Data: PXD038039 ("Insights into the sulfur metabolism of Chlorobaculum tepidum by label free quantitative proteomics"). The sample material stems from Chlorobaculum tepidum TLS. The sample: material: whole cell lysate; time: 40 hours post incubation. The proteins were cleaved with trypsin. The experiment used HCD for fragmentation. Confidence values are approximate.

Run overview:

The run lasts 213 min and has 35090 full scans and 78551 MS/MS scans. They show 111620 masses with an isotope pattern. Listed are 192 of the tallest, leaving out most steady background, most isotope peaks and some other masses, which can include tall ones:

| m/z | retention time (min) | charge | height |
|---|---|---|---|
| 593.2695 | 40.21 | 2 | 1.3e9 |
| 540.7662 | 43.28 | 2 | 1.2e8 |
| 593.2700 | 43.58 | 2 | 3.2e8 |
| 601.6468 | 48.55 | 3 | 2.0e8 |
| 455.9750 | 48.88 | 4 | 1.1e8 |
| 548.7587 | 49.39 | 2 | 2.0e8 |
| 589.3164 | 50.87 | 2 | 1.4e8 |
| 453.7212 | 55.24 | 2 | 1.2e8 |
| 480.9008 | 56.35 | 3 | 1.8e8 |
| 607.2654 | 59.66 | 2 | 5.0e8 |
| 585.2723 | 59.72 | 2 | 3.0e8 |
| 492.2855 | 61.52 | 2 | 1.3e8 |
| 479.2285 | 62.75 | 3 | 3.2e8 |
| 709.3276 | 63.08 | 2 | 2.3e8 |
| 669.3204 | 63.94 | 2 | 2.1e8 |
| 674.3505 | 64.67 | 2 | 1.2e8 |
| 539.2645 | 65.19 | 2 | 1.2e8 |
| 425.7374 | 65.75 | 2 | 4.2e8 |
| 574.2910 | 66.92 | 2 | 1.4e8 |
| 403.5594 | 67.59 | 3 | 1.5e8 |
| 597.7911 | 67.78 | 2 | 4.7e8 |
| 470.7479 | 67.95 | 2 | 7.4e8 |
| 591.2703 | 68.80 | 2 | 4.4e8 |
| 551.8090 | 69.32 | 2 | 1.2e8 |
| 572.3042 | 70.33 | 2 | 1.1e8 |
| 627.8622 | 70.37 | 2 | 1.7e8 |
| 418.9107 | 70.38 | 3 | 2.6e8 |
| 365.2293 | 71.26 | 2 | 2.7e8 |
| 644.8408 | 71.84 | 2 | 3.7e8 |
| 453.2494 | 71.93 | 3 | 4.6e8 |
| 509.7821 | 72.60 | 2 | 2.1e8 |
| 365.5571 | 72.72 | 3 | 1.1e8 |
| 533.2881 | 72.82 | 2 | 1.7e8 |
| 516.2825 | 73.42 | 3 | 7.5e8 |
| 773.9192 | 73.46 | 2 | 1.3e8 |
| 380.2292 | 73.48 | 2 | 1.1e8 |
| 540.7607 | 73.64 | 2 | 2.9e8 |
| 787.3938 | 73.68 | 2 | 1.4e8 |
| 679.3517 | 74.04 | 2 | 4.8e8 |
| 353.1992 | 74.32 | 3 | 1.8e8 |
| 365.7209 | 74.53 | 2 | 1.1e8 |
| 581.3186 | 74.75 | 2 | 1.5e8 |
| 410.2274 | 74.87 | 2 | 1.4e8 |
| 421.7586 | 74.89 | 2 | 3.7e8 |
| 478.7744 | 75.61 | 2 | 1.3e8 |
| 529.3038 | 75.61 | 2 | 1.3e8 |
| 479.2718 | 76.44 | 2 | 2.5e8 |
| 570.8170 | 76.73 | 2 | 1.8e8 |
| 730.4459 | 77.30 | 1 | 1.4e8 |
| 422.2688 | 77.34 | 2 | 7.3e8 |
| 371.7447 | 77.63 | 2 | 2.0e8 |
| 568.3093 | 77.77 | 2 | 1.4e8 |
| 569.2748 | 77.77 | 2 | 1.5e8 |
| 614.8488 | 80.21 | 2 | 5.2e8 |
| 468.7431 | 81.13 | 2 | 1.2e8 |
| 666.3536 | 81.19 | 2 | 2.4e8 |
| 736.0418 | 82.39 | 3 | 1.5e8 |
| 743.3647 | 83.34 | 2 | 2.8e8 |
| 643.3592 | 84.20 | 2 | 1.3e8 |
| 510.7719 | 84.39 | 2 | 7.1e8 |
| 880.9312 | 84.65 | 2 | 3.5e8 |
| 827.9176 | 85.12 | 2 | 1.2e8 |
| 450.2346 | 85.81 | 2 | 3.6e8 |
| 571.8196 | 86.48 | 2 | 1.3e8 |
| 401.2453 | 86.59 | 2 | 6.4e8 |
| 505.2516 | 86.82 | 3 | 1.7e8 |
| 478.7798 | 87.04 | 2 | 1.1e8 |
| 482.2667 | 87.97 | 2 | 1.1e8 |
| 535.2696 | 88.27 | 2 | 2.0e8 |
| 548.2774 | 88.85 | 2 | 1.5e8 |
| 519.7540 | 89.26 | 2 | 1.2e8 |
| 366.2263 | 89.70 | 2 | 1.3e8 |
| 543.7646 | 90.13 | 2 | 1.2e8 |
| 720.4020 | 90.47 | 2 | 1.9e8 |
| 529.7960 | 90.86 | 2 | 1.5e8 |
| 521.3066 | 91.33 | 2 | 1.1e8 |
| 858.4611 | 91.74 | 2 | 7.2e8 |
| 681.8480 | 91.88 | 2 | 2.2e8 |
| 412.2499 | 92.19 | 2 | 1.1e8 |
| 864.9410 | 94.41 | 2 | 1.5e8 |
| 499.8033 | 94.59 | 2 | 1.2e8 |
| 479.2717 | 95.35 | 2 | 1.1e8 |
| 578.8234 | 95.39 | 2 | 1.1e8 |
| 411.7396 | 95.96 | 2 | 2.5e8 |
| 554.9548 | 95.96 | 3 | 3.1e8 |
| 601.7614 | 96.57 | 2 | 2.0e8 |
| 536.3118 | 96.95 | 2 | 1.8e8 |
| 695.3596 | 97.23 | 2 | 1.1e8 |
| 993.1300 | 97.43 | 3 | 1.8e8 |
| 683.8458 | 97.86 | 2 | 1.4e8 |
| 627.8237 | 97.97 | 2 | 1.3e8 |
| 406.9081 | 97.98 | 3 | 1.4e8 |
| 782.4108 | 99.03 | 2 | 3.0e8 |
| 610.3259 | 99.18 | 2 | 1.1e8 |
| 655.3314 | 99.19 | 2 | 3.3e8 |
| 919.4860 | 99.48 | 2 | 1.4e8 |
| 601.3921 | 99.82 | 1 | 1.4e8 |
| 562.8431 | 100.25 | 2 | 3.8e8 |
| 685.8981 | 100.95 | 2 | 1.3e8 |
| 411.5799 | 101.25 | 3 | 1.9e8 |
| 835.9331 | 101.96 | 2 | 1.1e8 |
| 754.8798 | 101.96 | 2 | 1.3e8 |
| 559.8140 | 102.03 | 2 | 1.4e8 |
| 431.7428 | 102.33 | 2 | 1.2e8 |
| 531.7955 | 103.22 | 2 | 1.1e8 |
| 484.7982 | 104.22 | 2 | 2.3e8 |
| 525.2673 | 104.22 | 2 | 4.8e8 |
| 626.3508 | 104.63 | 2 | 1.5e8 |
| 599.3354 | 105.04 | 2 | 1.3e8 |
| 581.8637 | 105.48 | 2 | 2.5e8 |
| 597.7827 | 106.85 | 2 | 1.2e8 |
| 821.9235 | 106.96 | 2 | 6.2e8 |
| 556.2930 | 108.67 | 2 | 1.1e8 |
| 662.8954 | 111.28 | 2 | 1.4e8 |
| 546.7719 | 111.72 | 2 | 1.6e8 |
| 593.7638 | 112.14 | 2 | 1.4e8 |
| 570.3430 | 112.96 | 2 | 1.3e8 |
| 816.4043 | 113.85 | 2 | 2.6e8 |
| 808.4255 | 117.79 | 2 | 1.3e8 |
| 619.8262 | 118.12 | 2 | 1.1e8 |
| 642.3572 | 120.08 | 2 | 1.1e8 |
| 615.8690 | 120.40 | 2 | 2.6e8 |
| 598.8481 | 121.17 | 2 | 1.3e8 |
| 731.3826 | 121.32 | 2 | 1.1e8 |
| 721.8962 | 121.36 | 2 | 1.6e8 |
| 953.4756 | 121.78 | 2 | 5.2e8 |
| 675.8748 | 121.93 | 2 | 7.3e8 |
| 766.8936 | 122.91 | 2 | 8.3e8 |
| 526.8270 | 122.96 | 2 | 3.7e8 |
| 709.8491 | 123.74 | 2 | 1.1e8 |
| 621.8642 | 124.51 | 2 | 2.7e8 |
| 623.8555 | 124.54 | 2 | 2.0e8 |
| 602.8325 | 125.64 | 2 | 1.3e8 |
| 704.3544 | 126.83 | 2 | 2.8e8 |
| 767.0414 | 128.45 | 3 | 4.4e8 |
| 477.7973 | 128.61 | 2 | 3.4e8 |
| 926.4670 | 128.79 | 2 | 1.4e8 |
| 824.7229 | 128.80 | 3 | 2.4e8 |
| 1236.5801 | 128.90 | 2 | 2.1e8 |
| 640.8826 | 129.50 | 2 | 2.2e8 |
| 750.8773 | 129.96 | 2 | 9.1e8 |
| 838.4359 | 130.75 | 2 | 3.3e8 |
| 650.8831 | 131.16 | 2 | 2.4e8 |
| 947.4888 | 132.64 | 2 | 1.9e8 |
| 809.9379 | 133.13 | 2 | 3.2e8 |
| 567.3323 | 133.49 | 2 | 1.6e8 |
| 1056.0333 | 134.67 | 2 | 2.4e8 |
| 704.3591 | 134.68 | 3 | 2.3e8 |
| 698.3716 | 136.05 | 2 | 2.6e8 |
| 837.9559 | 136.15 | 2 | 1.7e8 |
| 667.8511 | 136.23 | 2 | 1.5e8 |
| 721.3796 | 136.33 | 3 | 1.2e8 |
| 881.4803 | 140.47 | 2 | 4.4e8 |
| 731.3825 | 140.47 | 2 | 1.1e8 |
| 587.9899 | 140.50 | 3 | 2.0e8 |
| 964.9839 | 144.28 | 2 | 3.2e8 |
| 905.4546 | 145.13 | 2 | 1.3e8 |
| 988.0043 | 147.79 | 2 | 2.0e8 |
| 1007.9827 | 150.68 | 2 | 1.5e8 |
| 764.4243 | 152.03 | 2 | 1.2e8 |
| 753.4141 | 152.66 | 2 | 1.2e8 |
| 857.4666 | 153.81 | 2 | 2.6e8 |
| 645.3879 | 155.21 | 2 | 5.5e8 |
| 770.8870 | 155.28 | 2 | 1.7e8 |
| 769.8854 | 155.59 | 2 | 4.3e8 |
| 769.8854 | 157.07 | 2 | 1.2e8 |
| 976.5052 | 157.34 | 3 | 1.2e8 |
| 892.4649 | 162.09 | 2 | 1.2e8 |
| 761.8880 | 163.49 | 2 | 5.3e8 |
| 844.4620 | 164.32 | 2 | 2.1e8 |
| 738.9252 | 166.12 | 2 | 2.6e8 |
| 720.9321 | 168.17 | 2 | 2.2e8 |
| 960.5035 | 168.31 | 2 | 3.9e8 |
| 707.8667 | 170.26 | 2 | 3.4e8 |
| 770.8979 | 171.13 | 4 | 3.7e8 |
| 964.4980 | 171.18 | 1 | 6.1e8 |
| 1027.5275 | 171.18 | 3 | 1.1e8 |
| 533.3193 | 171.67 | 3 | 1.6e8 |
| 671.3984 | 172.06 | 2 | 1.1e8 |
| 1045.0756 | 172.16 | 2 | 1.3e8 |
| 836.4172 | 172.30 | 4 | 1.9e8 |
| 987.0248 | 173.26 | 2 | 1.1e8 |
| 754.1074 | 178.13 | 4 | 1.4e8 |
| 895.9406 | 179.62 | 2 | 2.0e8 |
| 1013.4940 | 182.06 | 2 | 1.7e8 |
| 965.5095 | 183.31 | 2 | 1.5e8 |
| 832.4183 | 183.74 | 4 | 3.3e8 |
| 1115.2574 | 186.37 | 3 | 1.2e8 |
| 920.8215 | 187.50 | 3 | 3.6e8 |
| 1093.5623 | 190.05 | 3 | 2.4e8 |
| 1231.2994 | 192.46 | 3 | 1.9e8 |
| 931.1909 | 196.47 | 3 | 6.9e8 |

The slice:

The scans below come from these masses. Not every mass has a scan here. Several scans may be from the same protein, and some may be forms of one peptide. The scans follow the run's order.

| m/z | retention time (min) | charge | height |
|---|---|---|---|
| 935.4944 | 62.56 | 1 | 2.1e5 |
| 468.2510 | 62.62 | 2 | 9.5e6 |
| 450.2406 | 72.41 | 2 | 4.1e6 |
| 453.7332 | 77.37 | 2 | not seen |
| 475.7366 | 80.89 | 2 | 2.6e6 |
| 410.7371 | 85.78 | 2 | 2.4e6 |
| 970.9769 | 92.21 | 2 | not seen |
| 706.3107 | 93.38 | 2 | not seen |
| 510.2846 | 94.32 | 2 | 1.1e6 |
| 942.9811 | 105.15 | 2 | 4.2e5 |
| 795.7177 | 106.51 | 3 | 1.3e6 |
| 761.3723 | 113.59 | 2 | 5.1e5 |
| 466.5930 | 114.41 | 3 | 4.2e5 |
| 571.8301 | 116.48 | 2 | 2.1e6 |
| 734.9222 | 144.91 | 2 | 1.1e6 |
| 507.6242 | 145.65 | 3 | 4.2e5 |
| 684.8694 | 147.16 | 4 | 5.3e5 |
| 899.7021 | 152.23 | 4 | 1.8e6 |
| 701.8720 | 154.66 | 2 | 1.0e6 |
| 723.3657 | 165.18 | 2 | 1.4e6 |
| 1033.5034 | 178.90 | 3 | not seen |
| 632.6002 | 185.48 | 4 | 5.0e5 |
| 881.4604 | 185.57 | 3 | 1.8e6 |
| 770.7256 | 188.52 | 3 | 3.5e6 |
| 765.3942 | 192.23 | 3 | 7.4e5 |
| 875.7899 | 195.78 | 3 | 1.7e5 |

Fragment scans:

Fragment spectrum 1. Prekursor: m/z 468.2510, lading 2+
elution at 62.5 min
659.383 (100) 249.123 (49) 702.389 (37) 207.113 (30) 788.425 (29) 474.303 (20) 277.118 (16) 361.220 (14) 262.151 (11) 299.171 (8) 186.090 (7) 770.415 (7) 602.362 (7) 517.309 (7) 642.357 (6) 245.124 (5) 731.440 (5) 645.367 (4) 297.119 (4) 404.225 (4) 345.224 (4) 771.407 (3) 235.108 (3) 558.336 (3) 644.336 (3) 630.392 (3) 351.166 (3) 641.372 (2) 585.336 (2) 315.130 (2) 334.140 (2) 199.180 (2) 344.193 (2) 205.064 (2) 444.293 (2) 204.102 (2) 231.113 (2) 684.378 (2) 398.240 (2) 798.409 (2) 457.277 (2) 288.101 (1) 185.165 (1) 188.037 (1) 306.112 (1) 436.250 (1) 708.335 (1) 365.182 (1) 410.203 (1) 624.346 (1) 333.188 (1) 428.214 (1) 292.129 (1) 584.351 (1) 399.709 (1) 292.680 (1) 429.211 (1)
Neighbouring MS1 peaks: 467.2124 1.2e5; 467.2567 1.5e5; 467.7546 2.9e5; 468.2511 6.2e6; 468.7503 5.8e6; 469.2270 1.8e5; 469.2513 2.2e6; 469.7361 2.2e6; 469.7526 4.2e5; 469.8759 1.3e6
Peak labels:
  245.124 y2-NH3+
  249.123 a2+
  262.151 y2+
  277.118 b2+
  292.680 y5-H2O++
  297.119 int EGQ-H2O
  299.171 int GQL
  315.130 int EGQ
  334.140 b3+
  344.193 y3-NH3+
  361.220 y3+
  398.240 int GQLV
  428.214 int EGQL
  457.277 y4-NH3+
  474.303 y4+
  584.351 y5-H2O+
  585.336 y5-NH3+
  602.362 y5+
  641.372 y6-H2O+
  642.357 y6-NH3+
  659.383 y6+
  770.415 y7-H2O+
  771.407 y7-NH3+
  788.425 y7+
Peptide candidates:
#1 FEGQLVSR (prob. 99%)
Likely also present: SFGSNVAVR, charge 2, m/z 468.75; its peaks: b2+ 235.108, b3+ 292.129, y3+ 345.224, y4+ 444.293, y5+ 558.336, y6+ 645.367, y7+ 702.389

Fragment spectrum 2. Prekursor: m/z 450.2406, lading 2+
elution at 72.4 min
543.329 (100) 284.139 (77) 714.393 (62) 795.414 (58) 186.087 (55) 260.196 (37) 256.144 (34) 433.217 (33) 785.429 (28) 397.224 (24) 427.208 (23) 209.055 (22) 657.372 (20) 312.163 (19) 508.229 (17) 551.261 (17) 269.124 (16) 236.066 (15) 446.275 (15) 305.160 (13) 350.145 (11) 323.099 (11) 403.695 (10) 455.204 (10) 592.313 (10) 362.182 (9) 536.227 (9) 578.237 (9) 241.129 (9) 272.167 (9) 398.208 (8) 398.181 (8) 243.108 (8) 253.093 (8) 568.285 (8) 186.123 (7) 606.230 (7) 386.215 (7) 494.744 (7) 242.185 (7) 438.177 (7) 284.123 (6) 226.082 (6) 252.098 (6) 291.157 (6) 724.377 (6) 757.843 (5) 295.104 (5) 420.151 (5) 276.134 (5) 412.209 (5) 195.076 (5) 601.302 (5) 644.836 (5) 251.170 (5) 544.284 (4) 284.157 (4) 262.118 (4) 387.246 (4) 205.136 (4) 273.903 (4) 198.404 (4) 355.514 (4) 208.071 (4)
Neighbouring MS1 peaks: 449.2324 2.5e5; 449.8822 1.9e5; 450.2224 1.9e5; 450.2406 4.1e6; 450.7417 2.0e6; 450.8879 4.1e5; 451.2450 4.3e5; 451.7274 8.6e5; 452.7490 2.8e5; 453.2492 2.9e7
Peak labels:
  186.087 b2+
  226.082 b3-NH3+
  242.185 y2-H2O+
  243.108 b3+
  260.196 y2+
  269.124 int GNP
  272.167 y4++
  397.224 int PWL
  398.181 int NPW
  446.275 y3+
  455.204 int GNPW
  543.329 y4+
  657.372 y5+
  714.393 y6+
  785.429 y7+
Peptide candidates:
#1 NAGNPWLK (prob. 99%)

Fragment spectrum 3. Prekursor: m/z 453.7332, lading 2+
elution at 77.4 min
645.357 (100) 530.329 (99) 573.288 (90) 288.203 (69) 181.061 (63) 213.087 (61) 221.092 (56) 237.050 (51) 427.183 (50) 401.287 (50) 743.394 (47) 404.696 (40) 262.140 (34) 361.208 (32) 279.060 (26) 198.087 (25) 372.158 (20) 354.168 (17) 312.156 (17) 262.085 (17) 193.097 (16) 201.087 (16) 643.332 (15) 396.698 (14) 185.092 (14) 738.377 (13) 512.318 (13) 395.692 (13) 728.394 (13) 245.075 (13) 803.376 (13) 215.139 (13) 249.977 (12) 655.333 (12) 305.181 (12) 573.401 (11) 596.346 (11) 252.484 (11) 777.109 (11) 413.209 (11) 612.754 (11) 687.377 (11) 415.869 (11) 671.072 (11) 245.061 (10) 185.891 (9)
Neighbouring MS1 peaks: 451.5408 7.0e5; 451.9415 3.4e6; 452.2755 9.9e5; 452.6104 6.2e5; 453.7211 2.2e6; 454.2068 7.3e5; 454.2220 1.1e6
Peak labels:
  193.097 a2+
  221.092 b2+
  262.140 y2+
  312.156 int PDV
  361.208 y3+
  427.183 int PDVD
  573.288 y5+
  743.394 y7+
Peptide candidates:
#1 YGLPDVDK (prob. 99%)

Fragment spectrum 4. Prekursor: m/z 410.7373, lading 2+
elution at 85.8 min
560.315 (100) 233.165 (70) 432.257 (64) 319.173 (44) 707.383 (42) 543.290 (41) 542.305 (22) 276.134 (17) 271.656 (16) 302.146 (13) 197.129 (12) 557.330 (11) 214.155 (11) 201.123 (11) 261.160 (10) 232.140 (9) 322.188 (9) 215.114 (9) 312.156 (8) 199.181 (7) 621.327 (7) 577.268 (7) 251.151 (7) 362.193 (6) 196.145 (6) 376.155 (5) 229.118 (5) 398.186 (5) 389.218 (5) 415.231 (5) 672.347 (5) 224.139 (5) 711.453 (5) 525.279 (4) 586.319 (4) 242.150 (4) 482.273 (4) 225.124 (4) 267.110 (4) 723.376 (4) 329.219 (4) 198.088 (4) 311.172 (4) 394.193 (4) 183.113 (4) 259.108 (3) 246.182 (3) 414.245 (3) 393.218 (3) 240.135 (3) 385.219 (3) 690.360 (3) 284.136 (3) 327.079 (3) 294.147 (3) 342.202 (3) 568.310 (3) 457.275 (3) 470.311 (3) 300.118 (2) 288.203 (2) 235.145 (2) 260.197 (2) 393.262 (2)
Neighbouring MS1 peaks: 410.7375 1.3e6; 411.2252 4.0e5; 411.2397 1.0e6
Peak labels:
  183.113 int LS-H2O
  201.123 int LS
  214.155 int QL-CO
  215.114 y2-NH3+
  232.140 y2+
  233.165 a2+
  242.150 int QL
  261.160 b2+
  271.656 y5-H2O++
  276.134 int FQ
  302.146 y3-NH3+
  319.173 y3+
  389.218 b3+
  414.245 y4-H2O+
  415.231 y4-NH3+
  432.257 y4+
  542.305 y5-H2O+
  543.290 y5-NH3+
  560.315 y5+
  690.360 y6-NH3+
  707.383 y6+
Peptide candidates:
#1 LFQLSGR (prob. 99%)

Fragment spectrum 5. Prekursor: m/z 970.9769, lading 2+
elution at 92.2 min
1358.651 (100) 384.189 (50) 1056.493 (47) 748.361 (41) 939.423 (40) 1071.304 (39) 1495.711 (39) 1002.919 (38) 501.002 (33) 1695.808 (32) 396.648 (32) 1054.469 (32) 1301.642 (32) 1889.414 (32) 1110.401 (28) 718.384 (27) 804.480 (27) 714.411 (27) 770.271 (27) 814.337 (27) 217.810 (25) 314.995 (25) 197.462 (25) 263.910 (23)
Peak labels:
  714.411 y6+
  748.361 y14++
  1301.642 y12+
  1358.651 y13+
  1495.711 y14+
Peptide candidates:
#1 FVAQHGNDGDSVLLTPDR (prob. 60%)
#2 anything else (prob. 40%)

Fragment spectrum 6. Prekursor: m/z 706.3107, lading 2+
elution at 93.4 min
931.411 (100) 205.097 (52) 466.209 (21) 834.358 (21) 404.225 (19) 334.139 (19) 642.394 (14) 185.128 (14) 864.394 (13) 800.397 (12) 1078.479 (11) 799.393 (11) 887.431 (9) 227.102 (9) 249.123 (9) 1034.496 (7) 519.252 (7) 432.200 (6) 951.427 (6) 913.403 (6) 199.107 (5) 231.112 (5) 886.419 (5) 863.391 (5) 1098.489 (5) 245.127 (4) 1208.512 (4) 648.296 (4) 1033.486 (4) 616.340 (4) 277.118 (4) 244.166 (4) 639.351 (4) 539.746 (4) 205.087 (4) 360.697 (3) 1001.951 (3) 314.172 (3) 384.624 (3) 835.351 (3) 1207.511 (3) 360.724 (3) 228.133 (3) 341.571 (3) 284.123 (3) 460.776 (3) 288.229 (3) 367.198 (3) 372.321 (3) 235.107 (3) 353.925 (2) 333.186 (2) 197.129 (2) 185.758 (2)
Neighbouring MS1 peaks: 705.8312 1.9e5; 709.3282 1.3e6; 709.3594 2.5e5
Peak labels:
  199.107 int PE-CO
  205.097 b2+
  227.102 int PE
  245.127 y2-NH3+
  249.123 int FE-CO
  277.118 int FE
  284.123 int PEG
  333.186 y3+
  334.139 b3+
  404.225 y4+
  466.209 y9++
  519.252 y5+
  539.746 y10++
  648.296 y6+
  834.358 y8+
  913.403 y9-H2O+
  931.411 y9+
  1078.479 y10+
  1207.511 y11+
  1208.512 y11+ isotope
Peptide candidates:
#1 GFEFPEGEDAASR (prob. 99%)

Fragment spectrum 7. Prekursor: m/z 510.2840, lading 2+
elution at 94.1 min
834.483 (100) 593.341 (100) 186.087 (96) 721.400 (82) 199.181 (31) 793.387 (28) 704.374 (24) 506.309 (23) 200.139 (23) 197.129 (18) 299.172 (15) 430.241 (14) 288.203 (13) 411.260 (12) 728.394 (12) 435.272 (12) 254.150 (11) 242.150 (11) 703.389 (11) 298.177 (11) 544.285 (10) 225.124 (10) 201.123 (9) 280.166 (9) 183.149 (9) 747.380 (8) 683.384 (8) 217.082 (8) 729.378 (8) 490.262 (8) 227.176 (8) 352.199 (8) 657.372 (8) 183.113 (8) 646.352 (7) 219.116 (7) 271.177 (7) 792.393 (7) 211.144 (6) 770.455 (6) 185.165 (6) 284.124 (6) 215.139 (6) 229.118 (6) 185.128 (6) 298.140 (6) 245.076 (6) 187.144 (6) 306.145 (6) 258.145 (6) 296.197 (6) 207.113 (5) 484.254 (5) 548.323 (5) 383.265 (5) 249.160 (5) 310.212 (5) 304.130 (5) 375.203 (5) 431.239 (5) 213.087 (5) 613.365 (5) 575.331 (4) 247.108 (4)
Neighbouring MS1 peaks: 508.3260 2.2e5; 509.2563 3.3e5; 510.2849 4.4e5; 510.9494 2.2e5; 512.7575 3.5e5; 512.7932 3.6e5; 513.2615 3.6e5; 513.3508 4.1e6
Peak labels:
  186.087 b2+
  242.150 int QL
  271.177 a3+
  288.203 y2+
  299.172 b3+
  306.145 int SAF
  352.199 y6-H2O++
  435.272 y3+
  506.309 y4+
  575.331 y5-H2O+
  593.341 y5+
  703.389 y6-H2O+
  704.374 y6-NH3+
  721.400 y6+
  834.483 y7+
Peptide candidates:
#1 GQLQSAFLR (prob. 99%)

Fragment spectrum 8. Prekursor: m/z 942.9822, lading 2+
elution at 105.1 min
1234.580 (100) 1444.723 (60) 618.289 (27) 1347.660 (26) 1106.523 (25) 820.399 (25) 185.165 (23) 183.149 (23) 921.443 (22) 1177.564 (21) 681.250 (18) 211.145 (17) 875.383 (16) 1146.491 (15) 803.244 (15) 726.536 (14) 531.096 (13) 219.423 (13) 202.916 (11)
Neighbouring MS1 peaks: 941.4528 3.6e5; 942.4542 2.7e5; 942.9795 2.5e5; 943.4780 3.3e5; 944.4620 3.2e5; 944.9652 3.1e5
Peak labels: no assignments
Peptide candidates: no confident match

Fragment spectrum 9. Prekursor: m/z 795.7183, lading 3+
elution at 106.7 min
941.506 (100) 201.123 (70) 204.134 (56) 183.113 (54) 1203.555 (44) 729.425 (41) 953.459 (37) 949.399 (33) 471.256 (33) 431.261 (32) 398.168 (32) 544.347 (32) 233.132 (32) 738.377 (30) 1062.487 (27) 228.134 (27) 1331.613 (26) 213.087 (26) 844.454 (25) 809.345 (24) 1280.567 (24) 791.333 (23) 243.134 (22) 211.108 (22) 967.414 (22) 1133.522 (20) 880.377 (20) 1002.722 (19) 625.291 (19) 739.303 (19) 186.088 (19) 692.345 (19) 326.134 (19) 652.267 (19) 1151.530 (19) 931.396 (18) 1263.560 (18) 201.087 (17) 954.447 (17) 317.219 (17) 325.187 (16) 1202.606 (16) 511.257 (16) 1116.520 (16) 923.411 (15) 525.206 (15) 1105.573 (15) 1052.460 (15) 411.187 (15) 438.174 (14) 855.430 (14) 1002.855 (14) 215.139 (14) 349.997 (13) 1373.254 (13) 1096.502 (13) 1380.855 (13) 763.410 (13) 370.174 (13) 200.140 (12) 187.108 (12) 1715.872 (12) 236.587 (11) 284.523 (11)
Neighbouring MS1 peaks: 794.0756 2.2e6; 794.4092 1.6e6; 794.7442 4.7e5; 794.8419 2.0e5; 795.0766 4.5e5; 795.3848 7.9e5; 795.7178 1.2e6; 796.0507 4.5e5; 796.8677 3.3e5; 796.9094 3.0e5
Peak labels: no assignments
Peptide candidates: none found

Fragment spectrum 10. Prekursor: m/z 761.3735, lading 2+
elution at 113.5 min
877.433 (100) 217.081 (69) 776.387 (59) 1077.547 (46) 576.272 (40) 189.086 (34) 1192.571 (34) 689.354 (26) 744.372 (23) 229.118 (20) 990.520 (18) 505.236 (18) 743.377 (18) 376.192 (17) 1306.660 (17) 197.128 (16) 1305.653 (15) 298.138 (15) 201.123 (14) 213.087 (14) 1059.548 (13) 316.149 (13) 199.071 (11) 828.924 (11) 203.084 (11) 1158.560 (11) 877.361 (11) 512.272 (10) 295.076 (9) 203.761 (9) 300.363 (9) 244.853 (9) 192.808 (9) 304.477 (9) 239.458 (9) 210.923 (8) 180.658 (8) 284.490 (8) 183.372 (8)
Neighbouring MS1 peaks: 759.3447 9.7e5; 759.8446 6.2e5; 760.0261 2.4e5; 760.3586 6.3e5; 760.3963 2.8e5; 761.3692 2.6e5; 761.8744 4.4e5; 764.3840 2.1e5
Peak labels:
  189.086 a2+
  199.071 b2-H2O+
  201.123 int SL
  217.081 b2+
  229.118 int ID
  298.138 int IDS-H2O
  316.149 int IDS
  376.192 y3+
  505.236 y4+
  576.272 y5+
  689.354 y6+
  776.387 y7+
  877.433 y8+
  990.520 y9+
  1059.548 y10-H2O+
  1077.547 y10+
  1192.571 y11+
  1305.653 y12+
  1306.660 y12+ isotope
Peptide candidates:
#1 SEIDSLTSLAENSR (prob. 99%)

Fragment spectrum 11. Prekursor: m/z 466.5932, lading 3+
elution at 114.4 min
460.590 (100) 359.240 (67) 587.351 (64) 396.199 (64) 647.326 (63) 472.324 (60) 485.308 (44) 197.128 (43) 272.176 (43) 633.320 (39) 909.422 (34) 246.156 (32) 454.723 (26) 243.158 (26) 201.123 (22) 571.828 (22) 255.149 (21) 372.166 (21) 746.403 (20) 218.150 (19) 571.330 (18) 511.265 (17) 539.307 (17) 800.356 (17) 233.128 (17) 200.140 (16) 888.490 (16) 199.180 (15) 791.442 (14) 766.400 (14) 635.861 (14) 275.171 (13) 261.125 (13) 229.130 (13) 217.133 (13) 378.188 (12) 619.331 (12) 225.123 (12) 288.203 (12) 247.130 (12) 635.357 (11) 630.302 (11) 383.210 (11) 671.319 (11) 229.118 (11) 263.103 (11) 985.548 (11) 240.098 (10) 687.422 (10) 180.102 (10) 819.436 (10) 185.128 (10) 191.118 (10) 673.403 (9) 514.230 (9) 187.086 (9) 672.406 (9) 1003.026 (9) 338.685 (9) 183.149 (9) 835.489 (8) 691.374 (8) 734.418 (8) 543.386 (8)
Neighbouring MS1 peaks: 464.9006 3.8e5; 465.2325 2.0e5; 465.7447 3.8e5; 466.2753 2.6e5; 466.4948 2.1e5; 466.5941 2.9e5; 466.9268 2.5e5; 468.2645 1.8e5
Peak labels:
  185.128 int LA
  201.123 int DL-CO
  229.118 int DL
  229.130 a2+
  240.098 b2-NH3+
  246.156 y2+
  247.130 b4-NH3++
  263.103 int FD
  359.240 y3+
  396.199 b3-NH3+
  454.723 b8-H2O++
  460.590 precursor-H2O+++
  472.324 y4+
  511.265 b9-H2O++
  514.230 int PPGFD
  571.330 y10++
  571.828 y10++ isotope
  587.351 y5+
  635.357 y11++
  635.861 y11++ isotope
  647.326 b6-NH3+
  734.418 y6+
  791.442 y7+
  888.490 y8+
  909.422 b8-NH3+
  985.548 y9+
Peptide candidates:
#1 QQRPPGFDLLAR (prob. 99%)

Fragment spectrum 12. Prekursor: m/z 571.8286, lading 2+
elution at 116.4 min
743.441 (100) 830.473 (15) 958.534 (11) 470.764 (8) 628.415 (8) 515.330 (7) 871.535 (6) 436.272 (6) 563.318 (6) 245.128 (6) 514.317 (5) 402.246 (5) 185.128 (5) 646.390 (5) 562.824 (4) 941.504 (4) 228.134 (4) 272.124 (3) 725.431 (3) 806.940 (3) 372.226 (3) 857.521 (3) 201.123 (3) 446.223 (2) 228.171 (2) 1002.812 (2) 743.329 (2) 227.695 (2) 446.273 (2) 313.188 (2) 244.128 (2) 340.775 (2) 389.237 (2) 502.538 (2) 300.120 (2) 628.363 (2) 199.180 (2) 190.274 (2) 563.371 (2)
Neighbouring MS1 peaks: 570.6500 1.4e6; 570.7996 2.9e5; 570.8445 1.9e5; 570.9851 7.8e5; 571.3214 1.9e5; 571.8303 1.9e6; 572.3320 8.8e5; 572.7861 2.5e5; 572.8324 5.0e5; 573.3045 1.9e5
Peak labels:
  185.128 b2+
  228.134 int LN
  313.188 b3+
  372.226 y6++
  402.246 y3+
  470.764 y8-H2O++
  515.330 y4+
  562.824 precursor-H2O++
  563.318 precursor-NH3++
  628.415 y5+
  725.431 y6-H2O+
  743.441 y6+
  830.473 y7+
  941.504 y8-NH3+
  958.534 y8+
Peptide candidates:
#1 ALQSDILNLR (prob. 99%)

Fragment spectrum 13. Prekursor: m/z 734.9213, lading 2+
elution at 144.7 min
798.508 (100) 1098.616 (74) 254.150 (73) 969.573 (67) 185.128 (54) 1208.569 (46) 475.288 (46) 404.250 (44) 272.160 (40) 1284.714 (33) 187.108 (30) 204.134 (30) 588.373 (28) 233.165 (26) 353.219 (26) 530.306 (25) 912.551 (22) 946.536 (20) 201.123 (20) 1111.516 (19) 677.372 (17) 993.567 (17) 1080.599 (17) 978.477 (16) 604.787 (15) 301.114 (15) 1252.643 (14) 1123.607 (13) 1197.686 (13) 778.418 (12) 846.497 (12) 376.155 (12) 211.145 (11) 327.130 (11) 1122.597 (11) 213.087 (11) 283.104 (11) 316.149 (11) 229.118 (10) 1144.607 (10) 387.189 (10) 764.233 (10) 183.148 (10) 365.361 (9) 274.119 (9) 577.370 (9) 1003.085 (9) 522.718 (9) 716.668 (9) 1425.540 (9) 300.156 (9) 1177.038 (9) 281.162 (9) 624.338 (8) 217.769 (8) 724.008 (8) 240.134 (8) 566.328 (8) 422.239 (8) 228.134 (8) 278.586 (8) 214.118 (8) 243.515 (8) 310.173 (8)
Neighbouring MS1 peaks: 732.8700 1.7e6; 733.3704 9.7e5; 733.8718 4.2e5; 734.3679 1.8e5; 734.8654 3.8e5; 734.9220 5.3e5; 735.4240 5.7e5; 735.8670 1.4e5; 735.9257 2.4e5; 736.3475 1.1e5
Peak labels:
  183.148 int PL-CO
  185.128 b2+
  187.108 y2-NH3+
  201.123 int LS
  204.134 y2+
  211.145 int PL
  229.118 int VE
  254.150 b3-H2O+
  272.160 b3+
  283.104 int EGN-H2O
  301.114 int EGN
  316.149 int SVE
  353.219 b4-H2O+
  404.250 y4+
  475.288 y5+
  588.373 y6+
  798.508 y8+
  912.551 y9+
  969.573 y10+
  1080.599 y11-H2O+
  1098.616 y11+
  1197.686 y12+
  1284.714 y13+
Peptide candidates:
#1 ALSVEGNPLLASLGK (prob. 99%)

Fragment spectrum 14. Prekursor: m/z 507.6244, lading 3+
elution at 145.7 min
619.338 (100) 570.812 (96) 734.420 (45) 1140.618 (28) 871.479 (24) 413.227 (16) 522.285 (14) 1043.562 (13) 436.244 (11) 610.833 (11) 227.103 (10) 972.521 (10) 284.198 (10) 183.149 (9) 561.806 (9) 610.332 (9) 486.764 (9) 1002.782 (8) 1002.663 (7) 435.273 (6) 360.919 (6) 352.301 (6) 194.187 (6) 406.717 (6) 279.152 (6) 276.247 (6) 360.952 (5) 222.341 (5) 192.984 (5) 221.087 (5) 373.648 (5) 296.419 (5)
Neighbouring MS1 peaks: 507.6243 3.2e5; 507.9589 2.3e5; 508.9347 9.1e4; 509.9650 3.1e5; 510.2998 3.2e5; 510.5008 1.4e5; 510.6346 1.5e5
Peak labels:
  284.198 b3+
  413.227 y11+++
  435.273 y3+
  436.244 y7++
  486.764 y8++
  522.285 y9++
  561.806 y10-H2O++
  570.812 y10++
  610.332 y11-H2O++
  610.833 y11-H2O++ isotope
  619.338 y11++
  734.420 y6+
  871.479 y7+
  972.521 y8+
  1043.562 y9+
  1140.618 y10+
Peptide candidates:
#1 GLLPPATHGELLFR (prob. 99%)

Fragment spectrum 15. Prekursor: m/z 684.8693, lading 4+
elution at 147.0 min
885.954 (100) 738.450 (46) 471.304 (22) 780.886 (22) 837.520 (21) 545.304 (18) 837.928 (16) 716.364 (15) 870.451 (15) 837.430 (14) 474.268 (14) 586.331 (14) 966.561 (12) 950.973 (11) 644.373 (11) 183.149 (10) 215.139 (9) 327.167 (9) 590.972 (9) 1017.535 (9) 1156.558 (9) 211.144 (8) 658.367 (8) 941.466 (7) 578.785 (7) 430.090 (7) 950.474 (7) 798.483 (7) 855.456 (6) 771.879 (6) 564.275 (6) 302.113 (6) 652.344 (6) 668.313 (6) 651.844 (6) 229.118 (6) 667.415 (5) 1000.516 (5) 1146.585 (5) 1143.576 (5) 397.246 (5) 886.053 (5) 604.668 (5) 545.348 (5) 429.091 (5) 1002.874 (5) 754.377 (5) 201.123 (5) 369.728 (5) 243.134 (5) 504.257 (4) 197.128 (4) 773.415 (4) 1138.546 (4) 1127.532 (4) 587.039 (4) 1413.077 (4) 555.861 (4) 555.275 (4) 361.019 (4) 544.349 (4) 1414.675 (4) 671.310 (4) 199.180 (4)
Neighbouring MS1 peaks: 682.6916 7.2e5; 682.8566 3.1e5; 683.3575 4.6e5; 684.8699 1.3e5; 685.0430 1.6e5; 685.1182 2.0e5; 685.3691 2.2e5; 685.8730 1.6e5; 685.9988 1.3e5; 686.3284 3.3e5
Peak labels:
  183.149 int PL-CO
  201.123 int VE-CO
  211.144 int PL
  215.139 int LE-CO
  229.118 int VE
  243.134 int LE
  327.167 int PSAA
  369.728 b8++
  474.268 y4+
  545.304 y5+
  555.275 int PSAAVE
  590.972 y15+++
  644.373 y6+
  651.844 y11++
  652.344 y11++ isotope
  667.415 b7+
  716.364 y12++
  738.450 b8+
  754.377 int PLEERE
  771.879 y13-H2O++
  773.415 y7+
  780.886 y13++
  837.430 y14++
  837.520 b9+
  837.928 y14++ isotope
  885.954 y15++
  941.466 y16-H2O++
  950.474 y16++
  950.973 y16++ isotope
  966.561 b10+
  1000.516 y9-NH3+
  1017.535 y9+
  1146.585 y10+
Peptide candidates:
#1 LGLKPSAAVEPLEEREPFEVAGLER (prob. 99%)

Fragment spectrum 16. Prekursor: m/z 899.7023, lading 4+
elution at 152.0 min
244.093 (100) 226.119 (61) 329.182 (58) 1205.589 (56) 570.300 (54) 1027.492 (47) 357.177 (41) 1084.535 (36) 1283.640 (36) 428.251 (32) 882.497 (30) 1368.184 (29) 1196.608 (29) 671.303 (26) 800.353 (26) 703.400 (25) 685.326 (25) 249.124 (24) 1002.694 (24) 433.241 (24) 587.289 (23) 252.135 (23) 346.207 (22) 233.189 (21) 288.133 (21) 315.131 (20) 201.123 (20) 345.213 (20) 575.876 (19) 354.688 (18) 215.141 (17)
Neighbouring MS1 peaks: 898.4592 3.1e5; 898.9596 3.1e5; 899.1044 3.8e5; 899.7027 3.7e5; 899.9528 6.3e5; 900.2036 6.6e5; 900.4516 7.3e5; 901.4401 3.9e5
Peak labels:
  201.123 y2-NH3+
  226.119 int PAG
  244.093 b3+
  249.124 int FT
  329.182 y3-NH3+
  346.207 y3+
  357.177 b4+
  433.241 y4+
  570.300 y5+
  685.326 y6+
  800.353 y7+
  1027.492 y19++
  1205.589 y23++
  1283.640 y25++
Peptide candidates:
#1 AGDLVFTGTPAGVGSVLPGDRLDVSLETADDHSQAK (prob. 90%)

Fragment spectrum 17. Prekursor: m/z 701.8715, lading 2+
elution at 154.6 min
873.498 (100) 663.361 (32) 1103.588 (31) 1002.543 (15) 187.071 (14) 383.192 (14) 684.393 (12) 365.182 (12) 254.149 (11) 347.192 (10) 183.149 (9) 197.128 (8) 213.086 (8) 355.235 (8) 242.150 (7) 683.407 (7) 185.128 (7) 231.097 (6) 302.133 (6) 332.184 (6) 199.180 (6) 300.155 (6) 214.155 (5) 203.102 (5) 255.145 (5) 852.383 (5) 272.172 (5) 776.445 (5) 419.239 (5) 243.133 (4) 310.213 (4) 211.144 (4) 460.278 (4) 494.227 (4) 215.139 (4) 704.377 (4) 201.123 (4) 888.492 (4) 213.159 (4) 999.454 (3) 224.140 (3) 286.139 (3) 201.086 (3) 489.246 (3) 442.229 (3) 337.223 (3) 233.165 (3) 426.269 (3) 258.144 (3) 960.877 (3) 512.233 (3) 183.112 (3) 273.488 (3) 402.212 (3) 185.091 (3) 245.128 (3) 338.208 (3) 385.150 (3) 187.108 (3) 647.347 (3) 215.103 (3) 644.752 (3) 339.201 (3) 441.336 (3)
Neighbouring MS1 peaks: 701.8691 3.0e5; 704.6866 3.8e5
Peak labels:
  183.149 int PL-CO
  187.071 b2+
  197.128 int IT-H2O
  203.102 int TE-CO
  211.144 int PL
  213.086 int TE-H2O
  215.139 int IT
  231.097 int TE
  245.128 int PF
  255.145 y2-NH3+
  272.172 y2+
  300.155 b3+
  383.192 b4-H2O+
  402.212 y3-NH3+
  419.239 y3+
  489.246 int PFFP
  512.233 b5-H2O+
  663.361 y5+
  776.445 y6+
  873.498 y7+
  1002.543 y8+
  1103.588 y9+
Peptide candidates:
#1 EGITEPLPFFPR (prob. 99%)

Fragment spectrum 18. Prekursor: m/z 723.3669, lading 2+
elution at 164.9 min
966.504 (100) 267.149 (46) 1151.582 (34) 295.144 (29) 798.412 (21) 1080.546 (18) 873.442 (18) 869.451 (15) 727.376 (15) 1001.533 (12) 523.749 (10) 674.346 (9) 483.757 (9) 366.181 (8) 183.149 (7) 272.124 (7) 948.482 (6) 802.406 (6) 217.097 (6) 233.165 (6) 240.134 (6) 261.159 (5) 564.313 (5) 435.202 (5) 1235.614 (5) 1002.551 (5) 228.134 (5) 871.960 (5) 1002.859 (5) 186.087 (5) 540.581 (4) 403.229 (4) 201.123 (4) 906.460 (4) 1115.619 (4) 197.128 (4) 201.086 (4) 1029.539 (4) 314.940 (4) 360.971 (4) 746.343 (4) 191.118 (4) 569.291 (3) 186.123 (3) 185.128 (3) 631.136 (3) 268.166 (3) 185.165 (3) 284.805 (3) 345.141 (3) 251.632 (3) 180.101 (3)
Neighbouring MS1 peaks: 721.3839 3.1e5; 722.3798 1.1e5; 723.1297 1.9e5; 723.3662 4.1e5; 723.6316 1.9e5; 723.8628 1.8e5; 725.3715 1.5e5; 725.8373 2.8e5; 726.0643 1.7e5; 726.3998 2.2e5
Peak labels:
  186.087 int AN
  233.165 int FL-CO
  240.134 int PAA
  261.159 int FL
  267.149 a2+
  295.144 b2+
  366.181 b3+
  483.757 y8++
  564.313 y4+
  727.376 y5+
  798.412 y6+
  869.451 y7+
  966.504 y8+
  1080.546 y9+
  1151.582 y10+
Peptide candidates:
#1 FFANPAAYFLER (prob. 99%)

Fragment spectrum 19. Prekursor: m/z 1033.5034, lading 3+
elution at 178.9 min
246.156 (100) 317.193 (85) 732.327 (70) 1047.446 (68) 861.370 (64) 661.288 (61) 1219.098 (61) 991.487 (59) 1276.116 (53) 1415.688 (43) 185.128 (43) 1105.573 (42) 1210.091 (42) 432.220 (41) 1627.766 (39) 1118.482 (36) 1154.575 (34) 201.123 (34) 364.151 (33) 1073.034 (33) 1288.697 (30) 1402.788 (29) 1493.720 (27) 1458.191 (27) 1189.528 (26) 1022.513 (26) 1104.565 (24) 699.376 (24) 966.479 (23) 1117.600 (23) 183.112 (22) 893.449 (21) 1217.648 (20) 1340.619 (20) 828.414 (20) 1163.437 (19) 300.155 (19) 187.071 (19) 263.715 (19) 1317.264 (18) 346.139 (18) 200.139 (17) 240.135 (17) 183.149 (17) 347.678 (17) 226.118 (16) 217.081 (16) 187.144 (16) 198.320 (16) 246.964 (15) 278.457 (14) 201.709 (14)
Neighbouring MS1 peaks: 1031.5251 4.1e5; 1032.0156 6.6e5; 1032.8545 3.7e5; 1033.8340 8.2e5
Peak labels:
  185.128 b2+
  187.071 int AD
  217.081 int DT
  246.156 y2+
  300.155 b3+
  317.193 y3+
  346.139 int DTF-H2O
  364.151 int DTF
  432.220 y4+
  661.288 y7+
  732.327 y8+
  861.370 y9+
  1022.513 y19++
  1047.446 y10+
  1073.034 y20++
  1118.482 y11+
  1154.575 y21++
  1189.528 y12+
  1210.091 y22-NH3++
  1276.116 y23++
  1415.688 y14+
  1627.766 y16+
Peptide candidates:
#1 IADTFDQYTLFRPDLLAAWEAGGDDAAR (prob. 99%)

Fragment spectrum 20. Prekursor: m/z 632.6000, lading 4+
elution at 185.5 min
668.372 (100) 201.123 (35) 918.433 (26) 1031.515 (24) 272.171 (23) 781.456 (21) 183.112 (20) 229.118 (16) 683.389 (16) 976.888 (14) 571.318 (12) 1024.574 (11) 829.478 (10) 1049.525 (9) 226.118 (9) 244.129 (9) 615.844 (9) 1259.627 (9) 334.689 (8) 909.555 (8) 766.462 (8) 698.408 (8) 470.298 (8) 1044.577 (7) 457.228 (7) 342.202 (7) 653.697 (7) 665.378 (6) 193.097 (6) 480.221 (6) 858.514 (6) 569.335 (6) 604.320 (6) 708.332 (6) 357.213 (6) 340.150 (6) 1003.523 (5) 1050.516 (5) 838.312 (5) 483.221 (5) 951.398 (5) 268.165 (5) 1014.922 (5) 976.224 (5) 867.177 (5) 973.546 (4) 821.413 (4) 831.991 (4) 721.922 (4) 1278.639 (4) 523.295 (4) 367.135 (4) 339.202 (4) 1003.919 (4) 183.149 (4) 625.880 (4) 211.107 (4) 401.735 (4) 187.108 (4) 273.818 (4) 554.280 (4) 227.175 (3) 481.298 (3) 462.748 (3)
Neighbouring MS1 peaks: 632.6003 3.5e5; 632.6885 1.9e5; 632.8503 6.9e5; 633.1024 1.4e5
Peak labels:
  201.123 a2+
  211.107 b2-H2O+
  227.175 int LL
  229.118 b2+
  244.129 int DK
  268.165 int LPG
  272.171 y2+
  334.689 y6++
  340.150 b3-H2O+
  342.202 int EVL
  357.213 int LDK
  367.135 int HDN
  457.228 b4+
  470.298 int LLDK
  480.221 int LHDN
  569.335 y10++
  571.318 y5+
  625.880 y11++
  668.372 y6+
  683.389 y12++
  781.456 y7+
  909.555 y8+
  918.433 b8-H2O+
  1024.574 y9+
  1031.515 b9-H2O+
  1049.525 b9+
  1259.627 b11-H2O+
Peptide candidates:
#1 EVEVLHDNLLDLLDKLPGLEPR (prob. 99%)

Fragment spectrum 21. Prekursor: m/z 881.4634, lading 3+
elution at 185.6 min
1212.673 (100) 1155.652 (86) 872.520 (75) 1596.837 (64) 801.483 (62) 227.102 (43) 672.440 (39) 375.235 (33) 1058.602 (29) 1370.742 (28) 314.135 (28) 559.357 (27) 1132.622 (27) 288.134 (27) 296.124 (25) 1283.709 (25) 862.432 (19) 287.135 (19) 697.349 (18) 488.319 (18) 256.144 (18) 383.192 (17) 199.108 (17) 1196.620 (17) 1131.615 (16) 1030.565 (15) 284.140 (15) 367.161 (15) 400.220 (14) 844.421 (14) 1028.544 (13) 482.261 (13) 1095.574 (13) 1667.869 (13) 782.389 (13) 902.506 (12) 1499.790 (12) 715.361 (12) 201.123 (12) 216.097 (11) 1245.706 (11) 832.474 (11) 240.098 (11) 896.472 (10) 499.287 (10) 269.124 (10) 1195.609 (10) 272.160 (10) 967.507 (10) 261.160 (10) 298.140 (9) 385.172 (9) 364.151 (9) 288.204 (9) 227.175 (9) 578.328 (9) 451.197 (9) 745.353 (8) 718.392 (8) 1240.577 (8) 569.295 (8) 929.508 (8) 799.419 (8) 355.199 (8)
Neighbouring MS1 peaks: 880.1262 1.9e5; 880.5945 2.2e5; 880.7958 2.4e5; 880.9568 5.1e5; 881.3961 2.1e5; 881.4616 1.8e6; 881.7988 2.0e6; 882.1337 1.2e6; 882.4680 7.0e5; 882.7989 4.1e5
Peak labels:
  199.108 int PE-CO
  201.123 int IS
  216.097 b2+
  227.102 int PE
  256.144 int PW-CO
  261.160 int FI
  269.124 b3-H2O+
  272.160 int SAL
  284.140 int PW
  287.135 b3+
  288.204 y2+
  296.124 int PES-H2O
  298.140 int APE
  314.135 int PES
  364.151 int SEF
  375.235 y3+
  383.192 b4-NH3+
  385.172 int APES
  400.220 b4+
  482.261 b5-NH3+
  488.319 y4+
  499.287 b5+
  559.357 y5+
  569.295 b6-NH3+
  578.328 y10++
  672.440 y6+
  697.349 b7-H2O+
  715.361 b7+
  801.483 y7+
  844.421 b8-H2O+
  862.432 b8+
  872.520 y8+
  1028.544 b10-H2O+
  1058.602 y9+
  1155.652 y10+
  1212.673 y11+
  1283.709 y12+
  1370.742 y13+
  1499.790 y14+
  1596.837 y15+
  1667.869 y16+
Peptide candidates:
#1 QSALVSEFIAPESAGPWAELAISLR (prob. 99%)

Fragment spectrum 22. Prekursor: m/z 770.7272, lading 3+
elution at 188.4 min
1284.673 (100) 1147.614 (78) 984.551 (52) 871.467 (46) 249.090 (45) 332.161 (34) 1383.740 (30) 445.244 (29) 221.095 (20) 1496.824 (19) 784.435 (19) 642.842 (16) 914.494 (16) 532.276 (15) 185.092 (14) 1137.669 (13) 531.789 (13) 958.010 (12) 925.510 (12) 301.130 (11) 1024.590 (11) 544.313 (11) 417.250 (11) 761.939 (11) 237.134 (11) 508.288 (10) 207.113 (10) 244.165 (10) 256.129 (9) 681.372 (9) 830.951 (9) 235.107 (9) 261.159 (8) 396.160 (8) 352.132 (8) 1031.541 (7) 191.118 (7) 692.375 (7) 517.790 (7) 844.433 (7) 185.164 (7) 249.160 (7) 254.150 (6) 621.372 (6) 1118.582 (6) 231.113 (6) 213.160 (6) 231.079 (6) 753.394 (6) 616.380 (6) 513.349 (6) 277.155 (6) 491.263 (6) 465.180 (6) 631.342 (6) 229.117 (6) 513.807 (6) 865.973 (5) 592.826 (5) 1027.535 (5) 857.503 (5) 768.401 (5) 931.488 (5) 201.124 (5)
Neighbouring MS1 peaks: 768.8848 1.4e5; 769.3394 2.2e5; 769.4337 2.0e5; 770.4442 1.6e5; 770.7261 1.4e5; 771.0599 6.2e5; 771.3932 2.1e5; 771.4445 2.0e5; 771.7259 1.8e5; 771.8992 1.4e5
Peak labels:
  185.092 b2-CH4SO+
  185.164 int LV-CO
  201.124 int LS
  207.113 int FS-CO
  213.160 int LV
  221.095 a2+
  231.079 b2-H2O+
  235.107 int FS
  237.134 int VH
  249.090 b2+
  249.160 int YL-CO
  256.129 int SPA
  277.155 int YL
  301.130 int HY
  332.161 b3-CH4SO+
  396.160 b3+
  445.244 int PAYL
  465.180 b4-H2O+
  491.263 y4-NH3+
  508.288 y4+
  544.313 int PAYLV
  621.372 y5+
  642.842 y10++
  681.372 int PAYLVH
  692.375 y11++
  784.435 y6+
  865.973 y14++
  871.467 y7+
  914.494 y15++
  958.010 y16++
  984.551 y8+
  1031.541 y17++
  1147.614 y9+
  1284.673 y10+
  1383.740 y11+
  1496.824 y12+
Peptide candidates:
#1 M[Oxidation]TFSPAYLVHYLSYIYGLR (prob. 99%)

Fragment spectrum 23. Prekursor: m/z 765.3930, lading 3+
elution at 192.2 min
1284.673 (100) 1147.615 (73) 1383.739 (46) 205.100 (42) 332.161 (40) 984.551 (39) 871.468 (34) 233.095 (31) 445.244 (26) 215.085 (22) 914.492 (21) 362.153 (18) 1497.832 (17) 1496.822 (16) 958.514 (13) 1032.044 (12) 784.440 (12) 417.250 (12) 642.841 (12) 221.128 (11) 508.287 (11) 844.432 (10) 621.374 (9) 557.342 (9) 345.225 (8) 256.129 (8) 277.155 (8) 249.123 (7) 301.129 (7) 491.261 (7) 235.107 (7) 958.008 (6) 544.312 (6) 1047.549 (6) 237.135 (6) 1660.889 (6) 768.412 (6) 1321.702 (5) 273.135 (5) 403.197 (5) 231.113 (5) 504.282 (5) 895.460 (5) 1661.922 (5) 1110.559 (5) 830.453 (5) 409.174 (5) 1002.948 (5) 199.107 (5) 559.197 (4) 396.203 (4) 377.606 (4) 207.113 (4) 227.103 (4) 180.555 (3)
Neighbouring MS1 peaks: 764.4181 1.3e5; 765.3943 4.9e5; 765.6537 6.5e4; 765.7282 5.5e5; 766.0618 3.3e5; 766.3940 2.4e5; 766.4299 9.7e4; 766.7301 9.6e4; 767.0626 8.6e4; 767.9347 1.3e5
Compared with scan 22, the neutral mass is about 16.00 Da lighter. The peaks in common include that scan's y8+, y9+, y10+, y10++, y11+, y12+, y15++ and y16++. Moved by the same mass: that scan's b2+ to 233.095.
Peak labels:
  205.100 a2+
  207.113 int FS-CO
  215.085 b2-H2O+
  221.128 int TF-CO
  231.113 int TF-H2O
  233.095 b2+
  235.107 int FS
  237.135 int VH
  249.123 int TF
  256.129 int SPA
  273.135 int HY-CO
  277.155 int YL
  301.129 int HY
  332.161 int FSP
  345.225 y3+
  362.153 b3-H2O+
  403.197 int FSPA
  445.244 int PAYL
  491.261 y4-NH3+
  508.287 y4+
  544.312 int PAYLV
  621.374 y5+
  642.841 y10++
  784.440 y6+
  830.453 y13++
  871.468 y7+
  914.492 y15++
  958.008 y16++
  958.514 y16++ isotope
  984.551 y8+
  1147.615 y9+
  1284.673 y10+
  1383.739 y11+
  1496.822 y12+
  1497.832 y12+ isotope
Peptide candidates:
#1 MTFSPAYLVHYLSYIYGLR (prob. 99%)

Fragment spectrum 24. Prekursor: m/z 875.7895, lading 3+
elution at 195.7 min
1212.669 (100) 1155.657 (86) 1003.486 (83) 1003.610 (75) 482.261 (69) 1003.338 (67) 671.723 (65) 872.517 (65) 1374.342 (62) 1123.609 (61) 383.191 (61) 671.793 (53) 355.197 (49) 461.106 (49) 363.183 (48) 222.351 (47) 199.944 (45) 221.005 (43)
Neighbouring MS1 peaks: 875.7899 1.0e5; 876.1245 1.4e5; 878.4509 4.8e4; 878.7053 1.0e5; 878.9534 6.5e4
Relative to scan 21, this peptide measures about 17.02 Da lighter. Shared peaks include that scan's y8+, y10+ and y11+. Moved by the same mass: scan 21's b4+ to 383.191, b5+ to 482.261.
Peak labels:
  355.197 a4+
  383.191 b4+
  482.261 b5+
  872.517 y8+
  1155.657 y10+
  1212.669 y11+
Peptide candidates:
#1 [Gln->pyro-Glu]-QSALVSEFIAPESAGPWAELAISLR (prob. 60%)
#2 anything else (prob. 40%)

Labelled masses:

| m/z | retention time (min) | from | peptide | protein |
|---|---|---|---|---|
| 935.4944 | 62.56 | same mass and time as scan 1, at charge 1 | FEGQLVSR | Fumarylacetoacetate hydrolase family protein (Q8KDK4) |
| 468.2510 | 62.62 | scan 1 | FEGQLVSR | Fumarylacetoacetate hydrolase family protein (Q8KDK4) |
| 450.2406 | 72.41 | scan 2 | NAGNPWLK | Fumarylacetoacetate hydrolase family protein (Q8KDK4) |
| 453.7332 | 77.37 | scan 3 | YGLPDVDK | Uncharacterized protein (Q8KCK6) |
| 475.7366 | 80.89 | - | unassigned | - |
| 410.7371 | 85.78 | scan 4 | LFQLSGR | recC |
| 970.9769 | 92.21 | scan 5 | FVAQHGNDGDSVLLTPDR (uncertain) | Uncharacterized protein (Q8KCK6), if the peptide is right |
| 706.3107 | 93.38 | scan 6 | GFEFPEGEDAASR | recC |
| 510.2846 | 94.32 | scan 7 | GQLQSAFLR | recC |
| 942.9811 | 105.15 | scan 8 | unassigned | - |
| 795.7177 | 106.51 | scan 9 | unassigned | - |
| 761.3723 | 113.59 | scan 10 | SEIDSLTSLAENSR | recC |
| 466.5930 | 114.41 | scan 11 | QQRPPGFDLLAR | recC |
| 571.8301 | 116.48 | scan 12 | ALQSDILNLR | recC |
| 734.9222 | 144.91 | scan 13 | ALSVEGNPLLASLGK | recC |
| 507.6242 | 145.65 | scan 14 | GLLPPATHGELLFR | recC |
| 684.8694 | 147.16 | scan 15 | LGLKPSAAVEPLEEREPFEVAGLER | recC |
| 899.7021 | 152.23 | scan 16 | AGDLVFTGTPAGVGSVLPGDRLDVSLETADDHSQAK | Fumarylacetoacetate hydrolase family protein (Q8KDK4) |
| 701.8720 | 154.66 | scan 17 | EGITEPLPFFPR | recC |
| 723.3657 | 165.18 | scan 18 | FFANPAAYFLER | recC |
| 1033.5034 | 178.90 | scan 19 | IADTFDQYTLFRPDLLAAWEAGGDDAAR | recC |
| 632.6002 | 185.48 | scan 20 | EVEVLHDNLLDLLDKLPGLEPR | recC |
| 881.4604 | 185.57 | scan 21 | QSALVSEFIAPESAGPWAELAISLR | Fumarylacetoacetate hydrolase family protein (Q8KDK4) |
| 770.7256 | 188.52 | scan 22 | M[Oxidation]TFSPAYLVHYLSYIYGLR | Fumarylacetoacetate hydrolase family protein (Q8KDK4) |
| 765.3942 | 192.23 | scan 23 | MTFSPAYLVHYLSYIYGLR | Fumarylacetoacetate hydrolase family protein (Q8KDK4) |
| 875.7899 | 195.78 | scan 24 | [Gln->pyro-Glu]-QSALVSEFIAPESAGPWAELAISLR (uncertain) | Fumarylacetoacetate hydrolase family protein (Q8KDK4), if the peptide is right |

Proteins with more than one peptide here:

- Scans 1, 2, 16, 21, 22 and 23: 5 peptides of Fumarylacetoacetate hydrolase family protein (CT1043, Q8KDK4). These scans cover residues 67-74, 122-129, 135-159 and 173-227 of its 237 residues. Scan 24 may belong here too.
- Scans 4, 6, 7, 10, 11, 12, 13, 14, 15, 17, 18, 19 and 20: 13 peptides of RecBCD enzyme subunit RecC (recC, Q8KDI2). These scans cover residues 125-159, 179-187, 257-271, 304-313, 342-363, 570-583, 644-655, 714-726, 792-803, 805-829, 857-870 and 982-993 of its 1065 residues.